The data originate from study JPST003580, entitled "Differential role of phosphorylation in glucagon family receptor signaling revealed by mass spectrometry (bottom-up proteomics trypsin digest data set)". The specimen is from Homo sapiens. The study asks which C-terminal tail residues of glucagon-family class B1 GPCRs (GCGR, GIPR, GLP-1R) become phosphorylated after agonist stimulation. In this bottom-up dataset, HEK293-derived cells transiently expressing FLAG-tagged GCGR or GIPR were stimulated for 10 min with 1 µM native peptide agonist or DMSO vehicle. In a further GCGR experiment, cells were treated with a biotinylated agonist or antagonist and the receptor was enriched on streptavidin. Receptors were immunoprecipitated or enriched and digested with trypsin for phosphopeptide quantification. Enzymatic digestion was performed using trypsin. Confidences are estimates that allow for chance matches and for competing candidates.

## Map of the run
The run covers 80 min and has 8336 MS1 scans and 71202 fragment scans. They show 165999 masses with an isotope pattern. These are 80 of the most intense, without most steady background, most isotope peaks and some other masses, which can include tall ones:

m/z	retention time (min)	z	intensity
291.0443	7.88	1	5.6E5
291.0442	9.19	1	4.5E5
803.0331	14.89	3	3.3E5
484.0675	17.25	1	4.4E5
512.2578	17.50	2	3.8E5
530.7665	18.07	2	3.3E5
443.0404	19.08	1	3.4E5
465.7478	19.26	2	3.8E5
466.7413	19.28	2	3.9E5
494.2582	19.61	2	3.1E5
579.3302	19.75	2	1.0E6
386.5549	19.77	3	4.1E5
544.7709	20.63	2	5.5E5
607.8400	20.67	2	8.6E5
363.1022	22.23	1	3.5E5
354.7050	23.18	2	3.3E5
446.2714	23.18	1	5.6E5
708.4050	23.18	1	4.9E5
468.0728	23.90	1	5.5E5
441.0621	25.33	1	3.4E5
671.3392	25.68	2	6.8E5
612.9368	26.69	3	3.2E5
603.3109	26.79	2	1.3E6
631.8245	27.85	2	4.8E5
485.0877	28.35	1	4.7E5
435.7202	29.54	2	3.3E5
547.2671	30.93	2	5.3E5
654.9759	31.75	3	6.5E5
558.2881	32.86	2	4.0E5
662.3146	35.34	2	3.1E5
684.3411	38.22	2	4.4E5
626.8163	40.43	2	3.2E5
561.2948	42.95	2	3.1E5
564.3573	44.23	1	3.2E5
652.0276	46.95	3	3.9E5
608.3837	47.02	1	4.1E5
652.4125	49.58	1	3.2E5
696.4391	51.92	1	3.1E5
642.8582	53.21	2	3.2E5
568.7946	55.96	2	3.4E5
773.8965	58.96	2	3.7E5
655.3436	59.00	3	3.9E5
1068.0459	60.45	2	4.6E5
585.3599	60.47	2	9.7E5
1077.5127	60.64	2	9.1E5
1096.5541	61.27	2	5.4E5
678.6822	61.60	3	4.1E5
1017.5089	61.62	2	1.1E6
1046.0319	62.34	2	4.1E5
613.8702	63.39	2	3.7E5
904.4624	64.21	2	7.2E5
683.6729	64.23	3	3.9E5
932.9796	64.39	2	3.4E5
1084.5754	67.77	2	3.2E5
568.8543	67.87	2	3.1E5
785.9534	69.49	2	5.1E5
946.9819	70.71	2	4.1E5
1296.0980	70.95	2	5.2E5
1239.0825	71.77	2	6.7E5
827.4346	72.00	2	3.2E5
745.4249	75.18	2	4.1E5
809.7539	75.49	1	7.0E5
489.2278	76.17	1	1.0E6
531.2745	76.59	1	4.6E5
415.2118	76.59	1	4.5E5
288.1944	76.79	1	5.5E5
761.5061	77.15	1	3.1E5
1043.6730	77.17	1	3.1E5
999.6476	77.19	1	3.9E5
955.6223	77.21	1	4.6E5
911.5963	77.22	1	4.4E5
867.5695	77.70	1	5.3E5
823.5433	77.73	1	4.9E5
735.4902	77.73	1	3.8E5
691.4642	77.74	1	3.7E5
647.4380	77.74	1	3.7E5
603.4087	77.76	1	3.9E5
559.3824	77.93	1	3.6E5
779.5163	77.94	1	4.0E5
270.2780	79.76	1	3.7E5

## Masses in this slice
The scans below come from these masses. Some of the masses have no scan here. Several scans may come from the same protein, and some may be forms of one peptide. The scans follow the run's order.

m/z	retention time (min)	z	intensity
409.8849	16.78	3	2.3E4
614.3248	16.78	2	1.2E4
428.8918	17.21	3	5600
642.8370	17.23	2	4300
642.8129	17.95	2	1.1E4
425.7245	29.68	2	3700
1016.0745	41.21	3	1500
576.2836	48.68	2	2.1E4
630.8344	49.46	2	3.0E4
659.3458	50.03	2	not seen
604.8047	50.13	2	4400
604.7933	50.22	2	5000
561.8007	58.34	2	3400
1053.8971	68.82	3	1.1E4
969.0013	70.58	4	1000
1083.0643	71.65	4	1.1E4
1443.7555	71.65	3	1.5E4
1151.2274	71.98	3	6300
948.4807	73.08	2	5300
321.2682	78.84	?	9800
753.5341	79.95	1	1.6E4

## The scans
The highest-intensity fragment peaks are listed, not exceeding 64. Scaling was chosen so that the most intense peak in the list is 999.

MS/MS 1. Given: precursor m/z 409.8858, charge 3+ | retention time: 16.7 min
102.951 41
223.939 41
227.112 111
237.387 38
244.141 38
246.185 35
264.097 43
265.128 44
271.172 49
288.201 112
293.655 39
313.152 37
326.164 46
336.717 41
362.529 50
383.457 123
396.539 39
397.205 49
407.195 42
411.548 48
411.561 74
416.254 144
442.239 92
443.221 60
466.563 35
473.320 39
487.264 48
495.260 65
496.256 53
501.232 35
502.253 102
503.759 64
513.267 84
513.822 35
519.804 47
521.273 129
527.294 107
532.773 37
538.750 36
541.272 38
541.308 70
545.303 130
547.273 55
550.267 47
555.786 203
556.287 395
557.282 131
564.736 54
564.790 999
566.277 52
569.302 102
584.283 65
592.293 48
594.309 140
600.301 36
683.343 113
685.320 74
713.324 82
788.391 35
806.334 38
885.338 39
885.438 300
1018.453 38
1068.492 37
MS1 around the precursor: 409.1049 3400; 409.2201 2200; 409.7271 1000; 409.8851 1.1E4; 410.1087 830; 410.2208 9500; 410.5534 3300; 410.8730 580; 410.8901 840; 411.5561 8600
Labelled peaks: 288.201 = y2+; 416.254 = y3+; 545.303 = y4+; 788.391 = y6+; 885.438 = y7+; 443.221 = y7++; 521.273 = y8++; 564.790 = y9++; 569.302 = b5+; 683.343 = b6+; 271.172 = y2-NH3+; 527.294 = y4-H2O+; 555.786 = y9-H2O++; 541.308 = a5+; 244.141 = int SR
Suggested sequence: VSRPENEQLR (0.99)

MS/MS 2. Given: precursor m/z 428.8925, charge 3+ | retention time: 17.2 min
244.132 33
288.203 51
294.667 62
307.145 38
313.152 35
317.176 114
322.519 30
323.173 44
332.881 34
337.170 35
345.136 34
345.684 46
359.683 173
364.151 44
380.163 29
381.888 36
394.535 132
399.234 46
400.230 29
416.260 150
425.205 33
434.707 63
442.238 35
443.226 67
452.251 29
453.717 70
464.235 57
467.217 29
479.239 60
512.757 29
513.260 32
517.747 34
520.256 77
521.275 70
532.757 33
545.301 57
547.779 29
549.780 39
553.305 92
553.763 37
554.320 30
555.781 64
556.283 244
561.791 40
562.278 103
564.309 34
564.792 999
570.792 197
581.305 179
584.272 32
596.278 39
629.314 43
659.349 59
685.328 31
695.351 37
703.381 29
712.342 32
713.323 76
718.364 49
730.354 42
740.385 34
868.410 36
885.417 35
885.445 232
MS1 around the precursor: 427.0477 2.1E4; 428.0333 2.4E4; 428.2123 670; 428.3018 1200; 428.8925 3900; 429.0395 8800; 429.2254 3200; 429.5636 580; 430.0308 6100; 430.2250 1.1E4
Against scan 1, the neutral mass is about 57.02 Da heavier. Recurring here: scan 1's y2+, y3+, y4+, y7+, y7++, y8++ and y9++.
Labelled peaks: 288.203 = y2+; 416.260 = y3+; 545.301 = y4+; 659.349 = y5+; 885.445 = y7+; 443.226 = y7++; 521.275 = y8++; 564.792 = y9++; 244.132 = b2+; 400.230 = b3+; 555.781 = b9++; 399.234 = y3-NH3+; 868.410 = y7-NH3+; 434.707 = y7-NH3++; 512.757 = y8-NH3++; 556.283 = y9-NH3++; 513.260 = y8-NH3++ iso1
Suggested sequence: (cam)-VSRPENEQLR (0.85)

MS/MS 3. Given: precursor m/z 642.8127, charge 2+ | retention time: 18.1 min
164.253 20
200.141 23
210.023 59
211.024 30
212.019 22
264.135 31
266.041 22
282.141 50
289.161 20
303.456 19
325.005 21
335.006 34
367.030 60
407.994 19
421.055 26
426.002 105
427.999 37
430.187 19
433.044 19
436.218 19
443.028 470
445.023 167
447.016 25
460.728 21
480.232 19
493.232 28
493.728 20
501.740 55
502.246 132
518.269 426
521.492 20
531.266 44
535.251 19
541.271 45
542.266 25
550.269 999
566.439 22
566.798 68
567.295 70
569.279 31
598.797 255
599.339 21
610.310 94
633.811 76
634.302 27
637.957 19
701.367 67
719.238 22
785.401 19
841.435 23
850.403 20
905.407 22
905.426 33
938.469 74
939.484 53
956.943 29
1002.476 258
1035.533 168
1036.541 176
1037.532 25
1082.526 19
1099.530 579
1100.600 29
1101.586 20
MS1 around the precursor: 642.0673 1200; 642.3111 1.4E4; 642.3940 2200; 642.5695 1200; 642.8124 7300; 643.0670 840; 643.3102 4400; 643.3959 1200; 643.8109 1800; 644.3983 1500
Labelled peaks: no assignments
Suggested sequence: none found
A peptide near this m/z would explain some peaks: SPPPGM(ox)GLNQNR (2+), giving 289.161 = y2+; 436.218 = b5+; 531.266 = y4+; 701.367 = y6+; 905.426 = y8+; 1002.476 = y9+; 1099.530 = y10+

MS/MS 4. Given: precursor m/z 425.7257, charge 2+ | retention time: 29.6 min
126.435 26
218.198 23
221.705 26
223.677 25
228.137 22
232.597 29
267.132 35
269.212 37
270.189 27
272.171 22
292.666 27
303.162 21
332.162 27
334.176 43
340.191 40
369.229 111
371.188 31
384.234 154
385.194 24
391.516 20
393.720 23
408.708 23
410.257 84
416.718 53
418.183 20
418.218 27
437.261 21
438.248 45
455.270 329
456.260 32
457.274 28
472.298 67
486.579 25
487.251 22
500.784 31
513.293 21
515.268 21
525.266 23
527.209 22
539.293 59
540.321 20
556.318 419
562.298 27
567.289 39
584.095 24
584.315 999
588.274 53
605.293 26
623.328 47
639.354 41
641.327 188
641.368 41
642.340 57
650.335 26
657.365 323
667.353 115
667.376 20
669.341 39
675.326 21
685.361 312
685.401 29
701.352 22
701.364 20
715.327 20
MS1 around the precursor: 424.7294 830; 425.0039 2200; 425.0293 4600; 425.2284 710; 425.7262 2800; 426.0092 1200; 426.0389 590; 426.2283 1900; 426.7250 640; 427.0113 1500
Labelled peaks: 267.132 = y2+; 270.189 = b2+; 384.234 = b3+; 455.270 = b4+; 228.137 = b4++; 584.315 = b5+; 292.666 = b5++; 685.361 = b6+; 437.261 = b4-H2O+; 438.248 = b4-NH3+; 567.289 = b5-NH3+; 667.353 = b6-H2O+; 334.176 = b6-H2O++; 556.318 = a5+; 657.365 = a6+; 416.718 = p-H2O++
Suggested sequence: RLNAETF (0.90)

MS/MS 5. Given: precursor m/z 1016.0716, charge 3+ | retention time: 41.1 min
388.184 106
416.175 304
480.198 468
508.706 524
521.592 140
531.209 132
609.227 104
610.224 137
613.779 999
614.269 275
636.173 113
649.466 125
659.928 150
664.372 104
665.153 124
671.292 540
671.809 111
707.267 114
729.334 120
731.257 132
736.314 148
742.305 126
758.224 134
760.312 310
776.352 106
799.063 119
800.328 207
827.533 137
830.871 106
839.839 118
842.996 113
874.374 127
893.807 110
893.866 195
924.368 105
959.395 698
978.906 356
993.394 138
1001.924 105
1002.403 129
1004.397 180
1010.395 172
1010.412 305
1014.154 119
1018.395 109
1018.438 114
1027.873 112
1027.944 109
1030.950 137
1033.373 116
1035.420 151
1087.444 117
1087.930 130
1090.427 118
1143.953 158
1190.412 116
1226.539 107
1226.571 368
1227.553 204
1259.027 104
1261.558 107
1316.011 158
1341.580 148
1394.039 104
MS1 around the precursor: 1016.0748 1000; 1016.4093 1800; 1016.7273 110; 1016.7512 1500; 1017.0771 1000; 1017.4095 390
Labelled peaks: 959.395 = y7+; 480.198 = y7++; 508.706 = y8++; 1226.539 = y10+; 613.779 = y10++; 1341.580 = y11+; 671.292 = y11++; 800.328 = y13++; 978.906 = y17++; 1143.953 = y20++; 1316.011 = y23++; 416.175 = b5+; 531.209 = b6+; 760.312 = b8+; 1090.427 = b11+; 731.257 = y5-NH3+; 742.305 = b8-H2O+; 388.184 = a5+; 1010.395 = p-NH3+++
Suggested sequence: GDSGVDTQNSEGNADEEDPLGPNC(cam)YYDK (0.90)

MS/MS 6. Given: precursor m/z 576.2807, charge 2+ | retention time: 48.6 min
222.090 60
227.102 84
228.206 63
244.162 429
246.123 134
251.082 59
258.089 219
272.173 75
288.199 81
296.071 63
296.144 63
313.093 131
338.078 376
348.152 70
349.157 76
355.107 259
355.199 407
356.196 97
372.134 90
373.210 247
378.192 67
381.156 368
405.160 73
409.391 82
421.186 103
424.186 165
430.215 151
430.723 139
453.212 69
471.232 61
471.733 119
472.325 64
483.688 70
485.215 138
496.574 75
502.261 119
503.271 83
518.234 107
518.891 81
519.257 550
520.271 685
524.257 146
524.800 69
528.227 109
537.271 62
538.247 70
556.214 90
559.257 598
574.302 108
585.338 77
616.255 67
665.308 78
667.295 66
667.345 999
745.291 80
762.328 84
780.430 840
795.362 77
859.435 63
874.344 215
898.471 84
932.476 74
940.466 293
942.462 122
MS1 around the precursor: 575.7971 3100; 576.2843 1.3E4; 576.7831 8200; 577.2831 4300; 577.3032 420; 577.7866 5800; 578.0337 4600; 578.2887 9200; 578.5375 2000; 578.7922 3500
Labelled peaks: 244.162 = y2+; 373.210 = y3+; 520.271 = y4+; 667.345 = y5+; 780.430 = y6+; 940.466 = y7+; 519.257 = y8++; 372.134 = b3+; 485.215 = b4+; 355.199 = y3-H2O+; 502.261 = y4-H2O+; 355.107 = b3-NH3+; 762.328 = b6-NH3+; 227.102 = int EP; 258.089 = int PC(cam); 424.186 = int FFE; 537.271 = int IFFE; 665.308 = int PC(cam)IFF
Suggested sequence: NPC(cam)IFFEPK (0.99)

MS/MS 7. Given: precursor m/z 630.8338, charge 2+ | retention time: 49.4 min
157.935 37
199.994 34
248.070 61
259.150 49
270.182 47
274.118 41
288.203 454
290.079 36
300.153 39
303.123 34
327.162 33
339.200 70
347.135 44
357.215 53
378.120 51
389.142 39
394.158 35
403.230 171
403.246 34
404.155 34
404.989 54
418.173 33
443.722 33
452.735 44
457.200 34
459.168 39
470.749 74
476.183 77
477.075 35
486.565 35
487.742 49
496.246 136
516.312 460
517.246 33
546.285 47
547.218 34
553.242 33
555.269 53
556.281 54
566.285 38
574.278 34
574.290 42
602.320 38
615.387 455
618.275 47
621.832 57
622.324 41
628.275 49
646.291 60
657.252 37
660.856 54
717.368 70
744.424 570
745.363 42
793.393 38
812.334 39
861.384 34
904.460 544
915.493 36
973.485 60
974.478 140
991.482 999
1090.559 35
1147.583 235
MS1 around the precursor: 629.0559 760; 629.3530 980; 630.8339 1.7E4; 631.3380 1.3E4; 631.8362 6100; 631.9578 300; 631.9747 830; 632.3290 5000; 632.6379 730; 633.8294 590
Labelled peaks: 288.203 = y2+; 403.230 = y3+; 516.312 = y4+; 615.387 = y5+; 744.424 = y6+; 904.460 = y7+; 452.735 = y7++; 991.482 = y8+; 496.246 = y8++; 1090.559 = y9+; 1147.583 = y10+; 574.290 = y10++; 270.182 = b3+; 357.215 = b4+; 517.246 = b5+; 646.291 = b6+; 745.363 = b7+; 973.485 = b9+; 443.722 = y7-H2O++; 974.478 = y8-NH3+; 487.742 = y8-NH3++; 339.200 = b4-H2O+; 628.275 = b6-H2O+; 621.832 = p-H2O++; 622.324 = p-NH3++; 248.070 = int SC(cam); 290.079 = int C(cam)E; 476.183 = int VSC(cam)E
Suggested sequence: LGVSC(cam)EVIDLR (0.99)

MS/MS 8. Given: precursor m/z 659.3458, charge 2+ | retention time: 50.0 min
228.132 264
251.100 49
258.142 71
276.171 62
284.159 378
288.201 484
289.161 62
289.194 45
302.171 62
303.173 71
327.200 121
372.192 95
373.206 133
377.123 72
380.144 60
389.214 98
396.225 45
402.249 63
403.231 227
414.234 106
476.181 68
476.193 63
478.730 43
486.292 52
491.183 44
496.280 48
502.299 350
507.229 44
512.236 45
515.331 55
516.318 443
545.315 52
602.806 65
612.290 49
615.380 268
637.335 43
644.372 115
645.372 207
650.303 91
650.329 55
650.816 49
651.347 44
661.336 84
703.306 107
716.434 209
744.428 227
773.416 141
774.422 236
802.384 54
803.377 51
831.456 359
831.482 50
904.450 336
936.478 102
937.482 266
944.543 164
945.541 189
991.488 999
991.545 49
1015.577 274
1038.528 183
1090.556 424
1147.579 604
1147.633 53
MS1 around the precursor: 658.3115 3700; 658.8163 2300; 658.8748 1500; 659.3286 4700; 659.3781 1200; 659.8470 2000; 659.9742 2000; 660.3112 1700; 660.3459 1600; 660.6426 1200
Relative to scan 7, the neutral mass is about 57.02 Da heavier. Shared peaks include that scan's y3+, y4+, y5+, y6+, y7+, y8+, y9+ and y10+. Shifted by that mass: that scan's b3+ to 327.200, b4+ to 414.234, b6+ to 703.306, b7+ to 802.384.
Labelled peaks: 288.201 = y2+; 403.231 = y3+; 516.318 = y4+; 615.380 = y5+; 744.428 = y6+; 904.450 = y7+; 991.488 = y8+; 1090.556 = y9+; 1147.579 = y10+; 228.132 = b2+; 327.200 = b3+; 414.234 = b4+; 703.306 = b6+; 802.384 = b7+; 396.225 = b4-H2O+; 650.329 = p-H2O++; 476.181 = int VSC(cam)E
Suggested sequence: (cam)-LGVSC(cam)EVIDLR (0.70)

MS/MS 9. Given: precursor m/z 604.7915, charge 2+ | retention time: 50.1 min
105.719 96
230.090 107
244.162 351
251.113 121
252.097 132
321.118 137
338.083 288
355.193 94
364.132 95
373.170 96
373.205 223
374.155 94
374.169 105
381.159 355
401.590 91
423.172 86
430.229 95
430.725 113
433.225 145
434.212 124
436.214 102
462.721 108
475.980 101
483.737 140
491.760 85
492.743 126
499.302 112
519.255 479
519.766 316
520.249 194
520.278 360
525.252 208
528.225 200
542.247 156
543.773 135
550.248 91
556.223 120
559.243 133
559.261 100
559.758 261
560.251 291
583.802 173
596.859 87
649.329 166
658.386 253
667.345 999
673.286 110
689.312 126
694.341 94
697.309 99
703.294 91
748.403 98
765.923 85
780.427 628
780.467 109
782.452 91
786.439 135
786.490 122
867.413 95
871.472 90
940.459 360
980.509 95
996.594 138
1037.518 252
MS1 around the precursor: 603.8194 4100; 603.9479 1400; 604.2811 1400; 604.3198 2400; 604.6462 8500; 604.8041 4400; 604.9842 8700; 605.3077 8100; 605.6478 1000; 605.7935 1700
Compared with scan 6, this peptide measures about 57.02 Da heavier. Shared peaks include that scan's y2+, y3+, y4+, y5+, y6+, y7+ and y8++. Shifted by that mass: that scan's b4+ to 542.247.
Labelled peaks: 244.162 = y2+; 373.205 = y3+; 520.278 = y4+; 667.345 = y5+; 780.427 = y6+; 940.459 = y7+; 1037.518 = y8+; 519.255 = y8++; 542.247 = b4+; 689.312 = b5+; 355.193 = y3-H2O+; 649.329 = y5-H2O+; 251.113 = b2-H2O+; 252.097 = b2-NH3+; 374.169 = int FEP
Suggested sequence: (cam)-NPC(cam)IFFEPK (0.85)

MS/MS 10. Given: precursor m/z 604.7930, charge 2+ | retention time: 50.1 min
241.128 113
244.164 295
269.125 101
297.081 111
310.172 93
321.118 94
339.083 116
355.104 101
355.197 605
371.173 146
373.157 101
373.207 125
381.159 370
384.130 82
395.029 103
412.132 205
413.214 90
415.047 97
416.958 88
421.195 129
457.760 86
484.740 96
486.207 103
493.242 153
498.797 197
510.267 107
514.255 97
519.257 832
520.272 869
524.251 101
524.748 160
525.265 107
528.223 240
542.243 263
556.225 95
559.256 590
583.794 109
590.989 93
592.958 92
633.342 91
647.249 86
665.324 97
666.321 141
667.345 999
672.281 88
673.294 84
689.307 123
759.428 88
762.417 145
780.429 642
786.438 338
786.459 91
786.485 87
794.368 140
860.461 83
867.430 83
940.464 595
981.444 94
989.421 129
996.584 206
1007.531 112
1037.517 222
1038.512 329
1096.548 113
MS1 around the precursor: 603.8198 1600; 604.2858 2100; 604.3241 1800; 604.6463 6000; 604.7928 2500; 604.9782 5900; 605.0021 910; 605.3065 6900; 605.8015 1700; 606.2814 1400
Same precursor as scan 9 and at about the same time. The peaks in common include that scan's y2+, y3+, y4+, y5+, y6+, y7+, y8+ and y8++.
Labelled peaks: 244.164 = y2+; 373.207 = y3+; 520.272 = y4+; 667.345 = y5+; 780.429 = y6+; 940.464 = y7+; 1037.517 = y8+; 519.257 = y8++; 269.125 = b2+; 542.243 = b4+; 689.307 = b5+; 355.197 = y3-H2O+; 762.417 = y6-H2O+; 412.132 = b3-NH3+; 672.281 = b5-NH3+; 241.128 = a2+; 371.173 = int PC(cam)I
Suggested sequence: (cam)-NPC(cam)IFFEPK (0.80)

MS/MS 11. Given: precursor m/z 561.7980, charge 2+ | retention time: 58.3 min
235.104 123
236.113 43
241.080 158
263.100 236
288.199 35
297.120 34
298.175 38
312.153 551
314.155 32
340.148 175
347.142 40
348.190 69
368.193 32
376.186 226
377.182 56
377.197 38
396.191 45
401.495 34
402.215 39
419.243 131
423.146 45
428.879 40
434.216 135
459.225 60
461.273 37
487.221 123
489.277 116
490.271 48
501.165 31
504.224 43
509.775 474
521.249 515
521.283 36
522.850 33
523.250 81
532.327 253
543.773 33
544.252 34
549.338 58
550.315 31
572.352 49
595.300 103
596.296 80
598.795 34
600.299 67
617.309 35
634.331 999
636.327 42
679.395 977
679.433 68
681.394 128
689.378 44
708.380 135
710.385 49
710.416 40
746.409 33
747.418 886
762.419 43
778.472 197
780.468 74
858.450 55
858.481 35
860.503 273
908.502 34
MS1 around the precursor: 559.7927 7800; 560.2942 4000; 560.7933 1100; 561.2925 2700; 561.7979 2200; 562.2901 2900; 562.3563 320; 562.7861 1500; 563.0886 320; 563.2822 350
Labelled peaks: 434.216 = y3+; 521.249 = y4+; 634.331 = y5+; 747.418 = y6+; 860.503 = y7+; 263.100 = b2+; 376.186 = b3+; 489.277 = b4+; 689.378 = b6+; 504.224 = y4-NH3+; 617.309 = y5-NH3+; 235.104 = a2+; 348.190 = a3+; 461.273 = a4+
Suggested sequence: DFIILSC(cam)VR (0.99)

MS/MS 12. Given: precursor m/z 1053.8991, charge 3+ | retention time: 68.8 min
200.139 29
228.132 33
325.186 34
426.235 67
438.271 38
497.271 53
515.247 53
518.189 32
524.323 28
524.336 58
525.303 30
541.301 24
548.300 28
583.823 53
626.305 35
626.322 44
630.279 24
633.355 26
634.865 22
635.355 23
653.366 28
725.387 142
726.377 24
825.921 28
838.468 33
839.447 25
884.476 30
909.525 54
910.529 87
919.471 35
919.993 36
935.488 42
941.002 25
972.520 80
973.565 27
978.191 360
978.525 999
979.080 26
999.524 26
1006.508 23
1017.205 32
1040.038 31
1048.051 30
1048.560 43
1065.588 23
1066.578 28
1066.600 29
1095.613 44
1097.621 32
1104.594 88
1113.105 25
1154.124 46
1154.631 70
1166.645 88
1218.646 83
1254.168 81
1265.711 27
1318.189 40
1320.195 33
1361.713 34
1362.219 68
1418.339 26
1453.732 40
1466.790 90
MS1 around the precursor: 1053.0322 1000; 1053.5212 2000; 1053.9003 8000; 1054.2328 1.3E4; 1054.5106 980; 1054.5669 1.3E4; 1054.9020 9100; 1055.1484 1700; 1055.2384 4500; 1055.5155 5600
Labelled peaks: 524.336 = y4+; 909.525 = y8+; 1095.613 = y9+; 548.300 = y9++; 1166.645 = y10+; 583.823 = y10++; 1265.711 = y11+; 633.355 = y11++; 1048.051 = y19++; 1104.594 = y20++; 1154.124 = y21++; 1218.646 = y22++; 1254.168 = y23++; 1318.189 = y24++; 1361.713 = y25++; 1466.790 = y27++; 978.191 = y27+++; 228.132 = b2+; 325.186 = b3+; 438.271 = b4+; 525.303 = b5+; 653.366 = b6+; 1065.588 = b10+; 838.468 = y15-H2O++; 635.355 = b6-H2O+; 935.488 = b9-NH3+; 1048.560 = b10-NH3+; 200.139 = a2+; 426.235 = int PLSQ; 497.271 = int PLSQA; 978.525 = y27+++ iso1; 1066.600 = b10+ iso1; 1154.631 = y21++ iso1; 1362.219 = y25++ iso1
Suggested sequence: NIPLSQAEVIQEGSDVTLVAWGTQVHVIR (0.99)

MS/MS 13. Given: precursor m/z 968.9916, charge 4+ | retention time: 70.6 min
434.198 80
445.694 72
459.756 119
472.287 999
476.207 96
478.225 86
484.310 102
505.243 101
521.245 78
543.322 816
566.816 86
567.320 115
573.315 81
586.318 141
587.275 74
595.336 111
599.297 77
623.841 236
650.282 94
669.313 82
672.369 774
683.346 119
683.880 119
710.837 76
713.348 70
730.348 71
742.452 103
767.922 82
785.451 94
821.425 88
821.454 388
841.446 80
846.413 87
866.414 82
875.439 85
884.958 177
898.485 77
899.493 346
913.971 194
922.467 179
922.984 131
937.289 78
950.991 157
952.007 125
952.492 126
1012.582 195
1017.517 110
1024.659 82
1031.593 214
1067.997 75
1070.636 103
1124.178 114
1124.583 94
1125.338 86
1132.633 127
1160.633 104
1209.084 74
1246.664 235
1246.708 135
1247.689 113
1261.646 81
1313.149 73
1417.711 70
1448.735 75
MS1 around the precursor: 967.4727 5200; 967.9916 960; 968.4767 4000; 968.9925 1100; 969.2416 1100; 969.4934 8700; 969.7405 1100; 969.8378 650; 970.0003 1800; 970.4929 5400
Labelled peaks: 472.287 = y4+; 543.322 = y5+; 672.369 = y6+; 785.451 = y7+; 899.493 = y8+; 1012.582 = y9+; 1448.735 = y12+; 484.310 = b4+; 821.454 = b7+; 459.756 = b8++; 1031.593 = b9+; 1132.633 = b10+; 566.816 = b10++; 595.336 = b11++; 1246.664 = b12+; 623.841 = b12++; 586.318 = b11-H2O++; 567.320 = b10++ iso1
Suggested sequence: (cam)-LLISHEAPLTGGFASEISSTVQEEC(cam)FLNLEAPISR (0.35)

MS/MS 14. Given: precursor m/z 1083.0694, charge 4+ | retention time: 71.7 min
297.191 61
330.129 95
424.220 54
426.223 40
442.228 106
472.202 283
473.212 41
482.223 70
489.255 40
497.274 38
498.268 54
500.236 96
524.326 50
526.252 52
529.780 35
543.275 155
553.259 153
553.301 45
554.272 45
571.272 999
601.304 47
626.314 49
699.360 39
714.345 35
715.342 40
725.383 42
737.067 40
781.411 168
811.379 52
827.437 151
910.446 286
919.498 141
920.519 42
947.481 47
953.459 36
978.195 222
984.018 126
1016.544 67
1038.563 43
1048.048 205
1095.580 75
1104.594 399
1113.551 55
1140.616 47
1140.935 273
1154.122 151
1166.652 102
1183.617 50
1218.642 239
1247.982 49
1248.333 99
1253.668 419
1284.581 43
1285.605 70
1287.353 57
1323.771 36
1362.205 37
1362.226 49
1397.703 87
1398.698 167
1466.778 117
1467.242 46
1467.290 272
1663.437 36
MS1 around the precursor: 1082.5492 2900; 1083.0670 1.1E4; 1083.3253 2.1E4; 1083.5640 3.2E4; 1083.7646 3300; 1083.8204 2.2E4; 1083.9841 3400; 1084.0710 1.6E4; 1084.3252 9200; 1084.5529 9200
Relative to scan 12, the neutral mass is about 1169.57 Da heavier. The peaks in common include scan 12's y4+, y10+, y19++, y20++, y21++, y22++, y27++ and y27+++. Shifted by that mass: scan 12's b2+ to 1397.703 (b13+ here).
Labelled peaks: 524.326 = y4+; 1166.652 = y10+; 919.498 = y17++; 984.018 = y18++; 1048.048 = y19++; 1104.594 = y20++; 1154.122 = y21++; 1218.642 = y22++; 1466.778 = y27++; 978.195 = y27+++; 1140.616 = y31+++; 1183.617 = y32+++; 1253.668 = y34+++; 472.202 = b5+; 571.272 = b6+; 781.411 = b8+; 910.446 = b9+; 1397.703 = b13+; 1095.580 = y20-H2O++; 553.259 = b6-H2O+; 543.275 = a6+; 330.129 = int AEE; 473.212 = int WGTQ; 497.274 = int PLSQA; 626.314 = int PLSQAE; 714.345 = int PIEPYN; 1467.290 = y27++ iso1
Suggested sequence: AAAEEVPIEPYNIPLSQAEVIQEGSDVTLVAWGTQVHVIR (0.90)

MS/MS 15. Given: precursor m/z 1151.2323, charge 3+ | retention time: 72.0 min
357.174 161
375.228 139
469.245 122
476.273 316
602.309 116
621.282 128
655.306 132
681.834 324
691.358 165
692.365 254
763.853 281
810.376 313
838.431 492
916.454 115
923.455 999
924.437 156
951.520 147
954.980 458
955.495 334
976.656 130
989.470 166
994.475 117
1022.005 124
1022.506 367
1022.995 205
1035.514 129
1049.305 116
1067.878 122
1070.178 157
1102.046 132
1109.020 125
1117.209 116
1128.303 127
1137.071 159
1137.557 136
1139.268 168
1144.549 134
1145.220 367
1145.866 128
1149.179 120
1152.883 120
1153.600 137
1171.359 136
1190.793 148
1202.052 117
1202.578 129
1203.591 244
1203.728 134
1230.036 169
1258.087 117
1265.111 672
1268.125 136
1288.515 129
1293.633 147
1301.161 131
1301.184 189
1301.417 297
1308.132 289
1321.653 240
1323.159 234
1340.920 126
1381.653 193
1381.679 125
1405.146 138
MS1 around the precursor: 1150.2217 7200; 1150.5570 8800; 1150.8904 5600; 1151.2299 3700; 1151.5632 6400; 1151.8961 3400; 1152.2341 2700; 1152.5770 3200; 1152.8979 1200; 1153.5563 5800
Labelled peaks: 375.228 = y3+; 476.273 = y4+; 691.358 = y6+; 838.431 = y7+; 951.520 = y8+; 954.980 = y17++; 1265.111 = y22++; 1321.653 = y23++; 810.376 = b8+; 923.455 = b9+; 1293.633 = b12+; 1022.005 = b19++; 681.834 = b13-H2O++; 763.853 = b14-NH3++; 1145.220 = p-H2O+++
Suggested sequence: SHNTDAALLPC(cam)ISYPAFALDDEVLFSQTLDK (0.90)

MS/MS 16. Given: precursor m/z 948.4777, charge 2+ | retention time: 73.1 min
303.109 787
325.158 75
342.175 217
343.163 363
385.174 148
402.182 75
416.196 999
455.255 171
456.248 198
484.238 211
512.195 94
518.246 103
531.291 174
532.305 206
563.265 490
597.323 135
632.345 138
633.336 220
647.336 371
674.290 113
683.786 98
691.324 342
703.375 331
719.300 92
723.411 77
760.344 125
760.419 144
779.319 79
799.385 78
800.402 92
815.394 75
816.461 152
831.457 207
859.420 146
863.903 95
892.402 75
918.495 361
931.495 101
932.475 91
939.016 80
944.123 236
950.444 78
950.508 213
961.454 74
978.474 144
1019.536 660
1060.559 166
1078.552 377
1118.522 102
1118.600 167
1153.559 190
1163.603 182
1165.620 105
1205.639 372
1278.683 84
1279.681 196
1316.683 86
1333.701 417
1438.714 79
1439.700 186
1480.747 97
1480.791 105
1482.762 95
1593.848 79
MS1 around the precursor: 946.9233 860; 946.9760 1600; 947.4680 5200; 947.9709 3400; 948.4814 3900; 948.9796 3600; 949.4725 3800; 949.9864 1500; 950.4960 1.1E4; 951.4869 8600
Labelled peaks: 532.305 = y5+; 647.336 = y6+; 760.419 = y7+; 831.457 = y8+; 918.495 = y9+; 1019.536 = y10+; 1118.600 = y11+; 1205.639 = y12+; 1333.701 = y13+; 1593.848 = y15+; 303.109 = b2+; 416.196 = b3+; 563.265 = b4+; 691.324 = b5+; 978.474 = b8+; 674.290 = b5-NH3+; 760.344 = b6-H2O+; 859.420 = b7-H2O+; 961.454 = b8-NH3+; 1118.522 = b10-H2O+; 343.163 = int LDN
Suggested sequence: (cam)-MNLFQSVTSALDNSLAK (0.70)

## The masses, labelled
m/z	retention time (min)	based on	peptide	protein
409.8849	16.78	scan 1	VSRPENEQLR	LSM14A
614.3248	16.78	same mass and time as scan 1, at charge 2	VSRPENEQLR	LSM14A
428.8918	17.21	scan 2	(cam)-VSRPENEQLR	LSM14A
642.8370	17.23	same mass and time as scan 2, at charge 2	(cam)-VSRPENEQLR	LSM14A
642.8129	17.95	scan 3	unassigned	-
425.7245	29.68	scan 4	RLNAETF	LSM14A
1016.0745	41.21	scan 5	GDSGVDTQNSEGNADEEDPLGPNC(cam)YYDK	LSM14A
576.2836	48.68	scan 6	NPC(cam)IFFEPK	BCKDHB
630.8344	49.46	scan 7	LGVSC(cam)EVIDLR	BCKDHB
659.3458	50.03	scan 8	(cam)-LGVSC(cam)EVIDLR (uncertain)	BCKDHB, if the peptide is right
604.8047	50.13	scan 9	(cam)-NPC(cam)IFFEPK	BCKDHB
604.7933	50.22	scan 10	(cam)-NPC(cam)IFFEPK (uncertain)	BCKDHB, if the peptide is right
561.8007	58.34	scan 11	DFIILSC(cam)VR	UPF1
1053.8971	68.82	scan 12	NIPLSQAEVIQEGSDVTLVAWGTQVHVIR	BCKDHB
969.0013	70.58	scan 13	(cam)-LLISHEAPLTGGFASEISSTVQEEC(cam)FLNLEAPISR (only a guess)	BCKDHB, if the peptide is right
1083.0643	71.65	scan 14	AAAEEVPIEPYNIPLSQAEVIQEGSDVTLVAWGTQVHVIR	BCKDHB
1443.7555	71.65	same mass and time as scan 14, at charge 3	AAAEEVPIEPYNIPLSQAEVIQEGSDVTLVAWGTQVHVIR	BCKDHB
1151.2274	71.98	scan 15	SHNTDAALLPC(cam)ISYPAFALDDEVLFSQTLDK	PHKB
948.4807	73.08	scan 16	(cam)-MNLFQSVTSALDNSLAK (uncertain)	BCKDHB, if the peptide is right
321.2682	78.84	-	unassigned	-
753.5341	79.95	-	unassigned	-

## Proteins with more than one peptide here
- Scans 1, 2, 4 and 5: 3 peptides of Protein LSM14 homolog A (LSM14A, Q8ND56). These scans cover residues 244-253, 338-365 and 390-396 of its 463 residues.
- Scans 6, 7, 9, 12 and 14: 4 peptides of 2-oxoisovalerate dehydrogenase subunit beta, mitochondrial (BCKDHB, P21953). These scans cover residues 233-241, 246-285 and 295-305 of its 392 residues. Scans 8, 10, 13 and 16 may belong here too.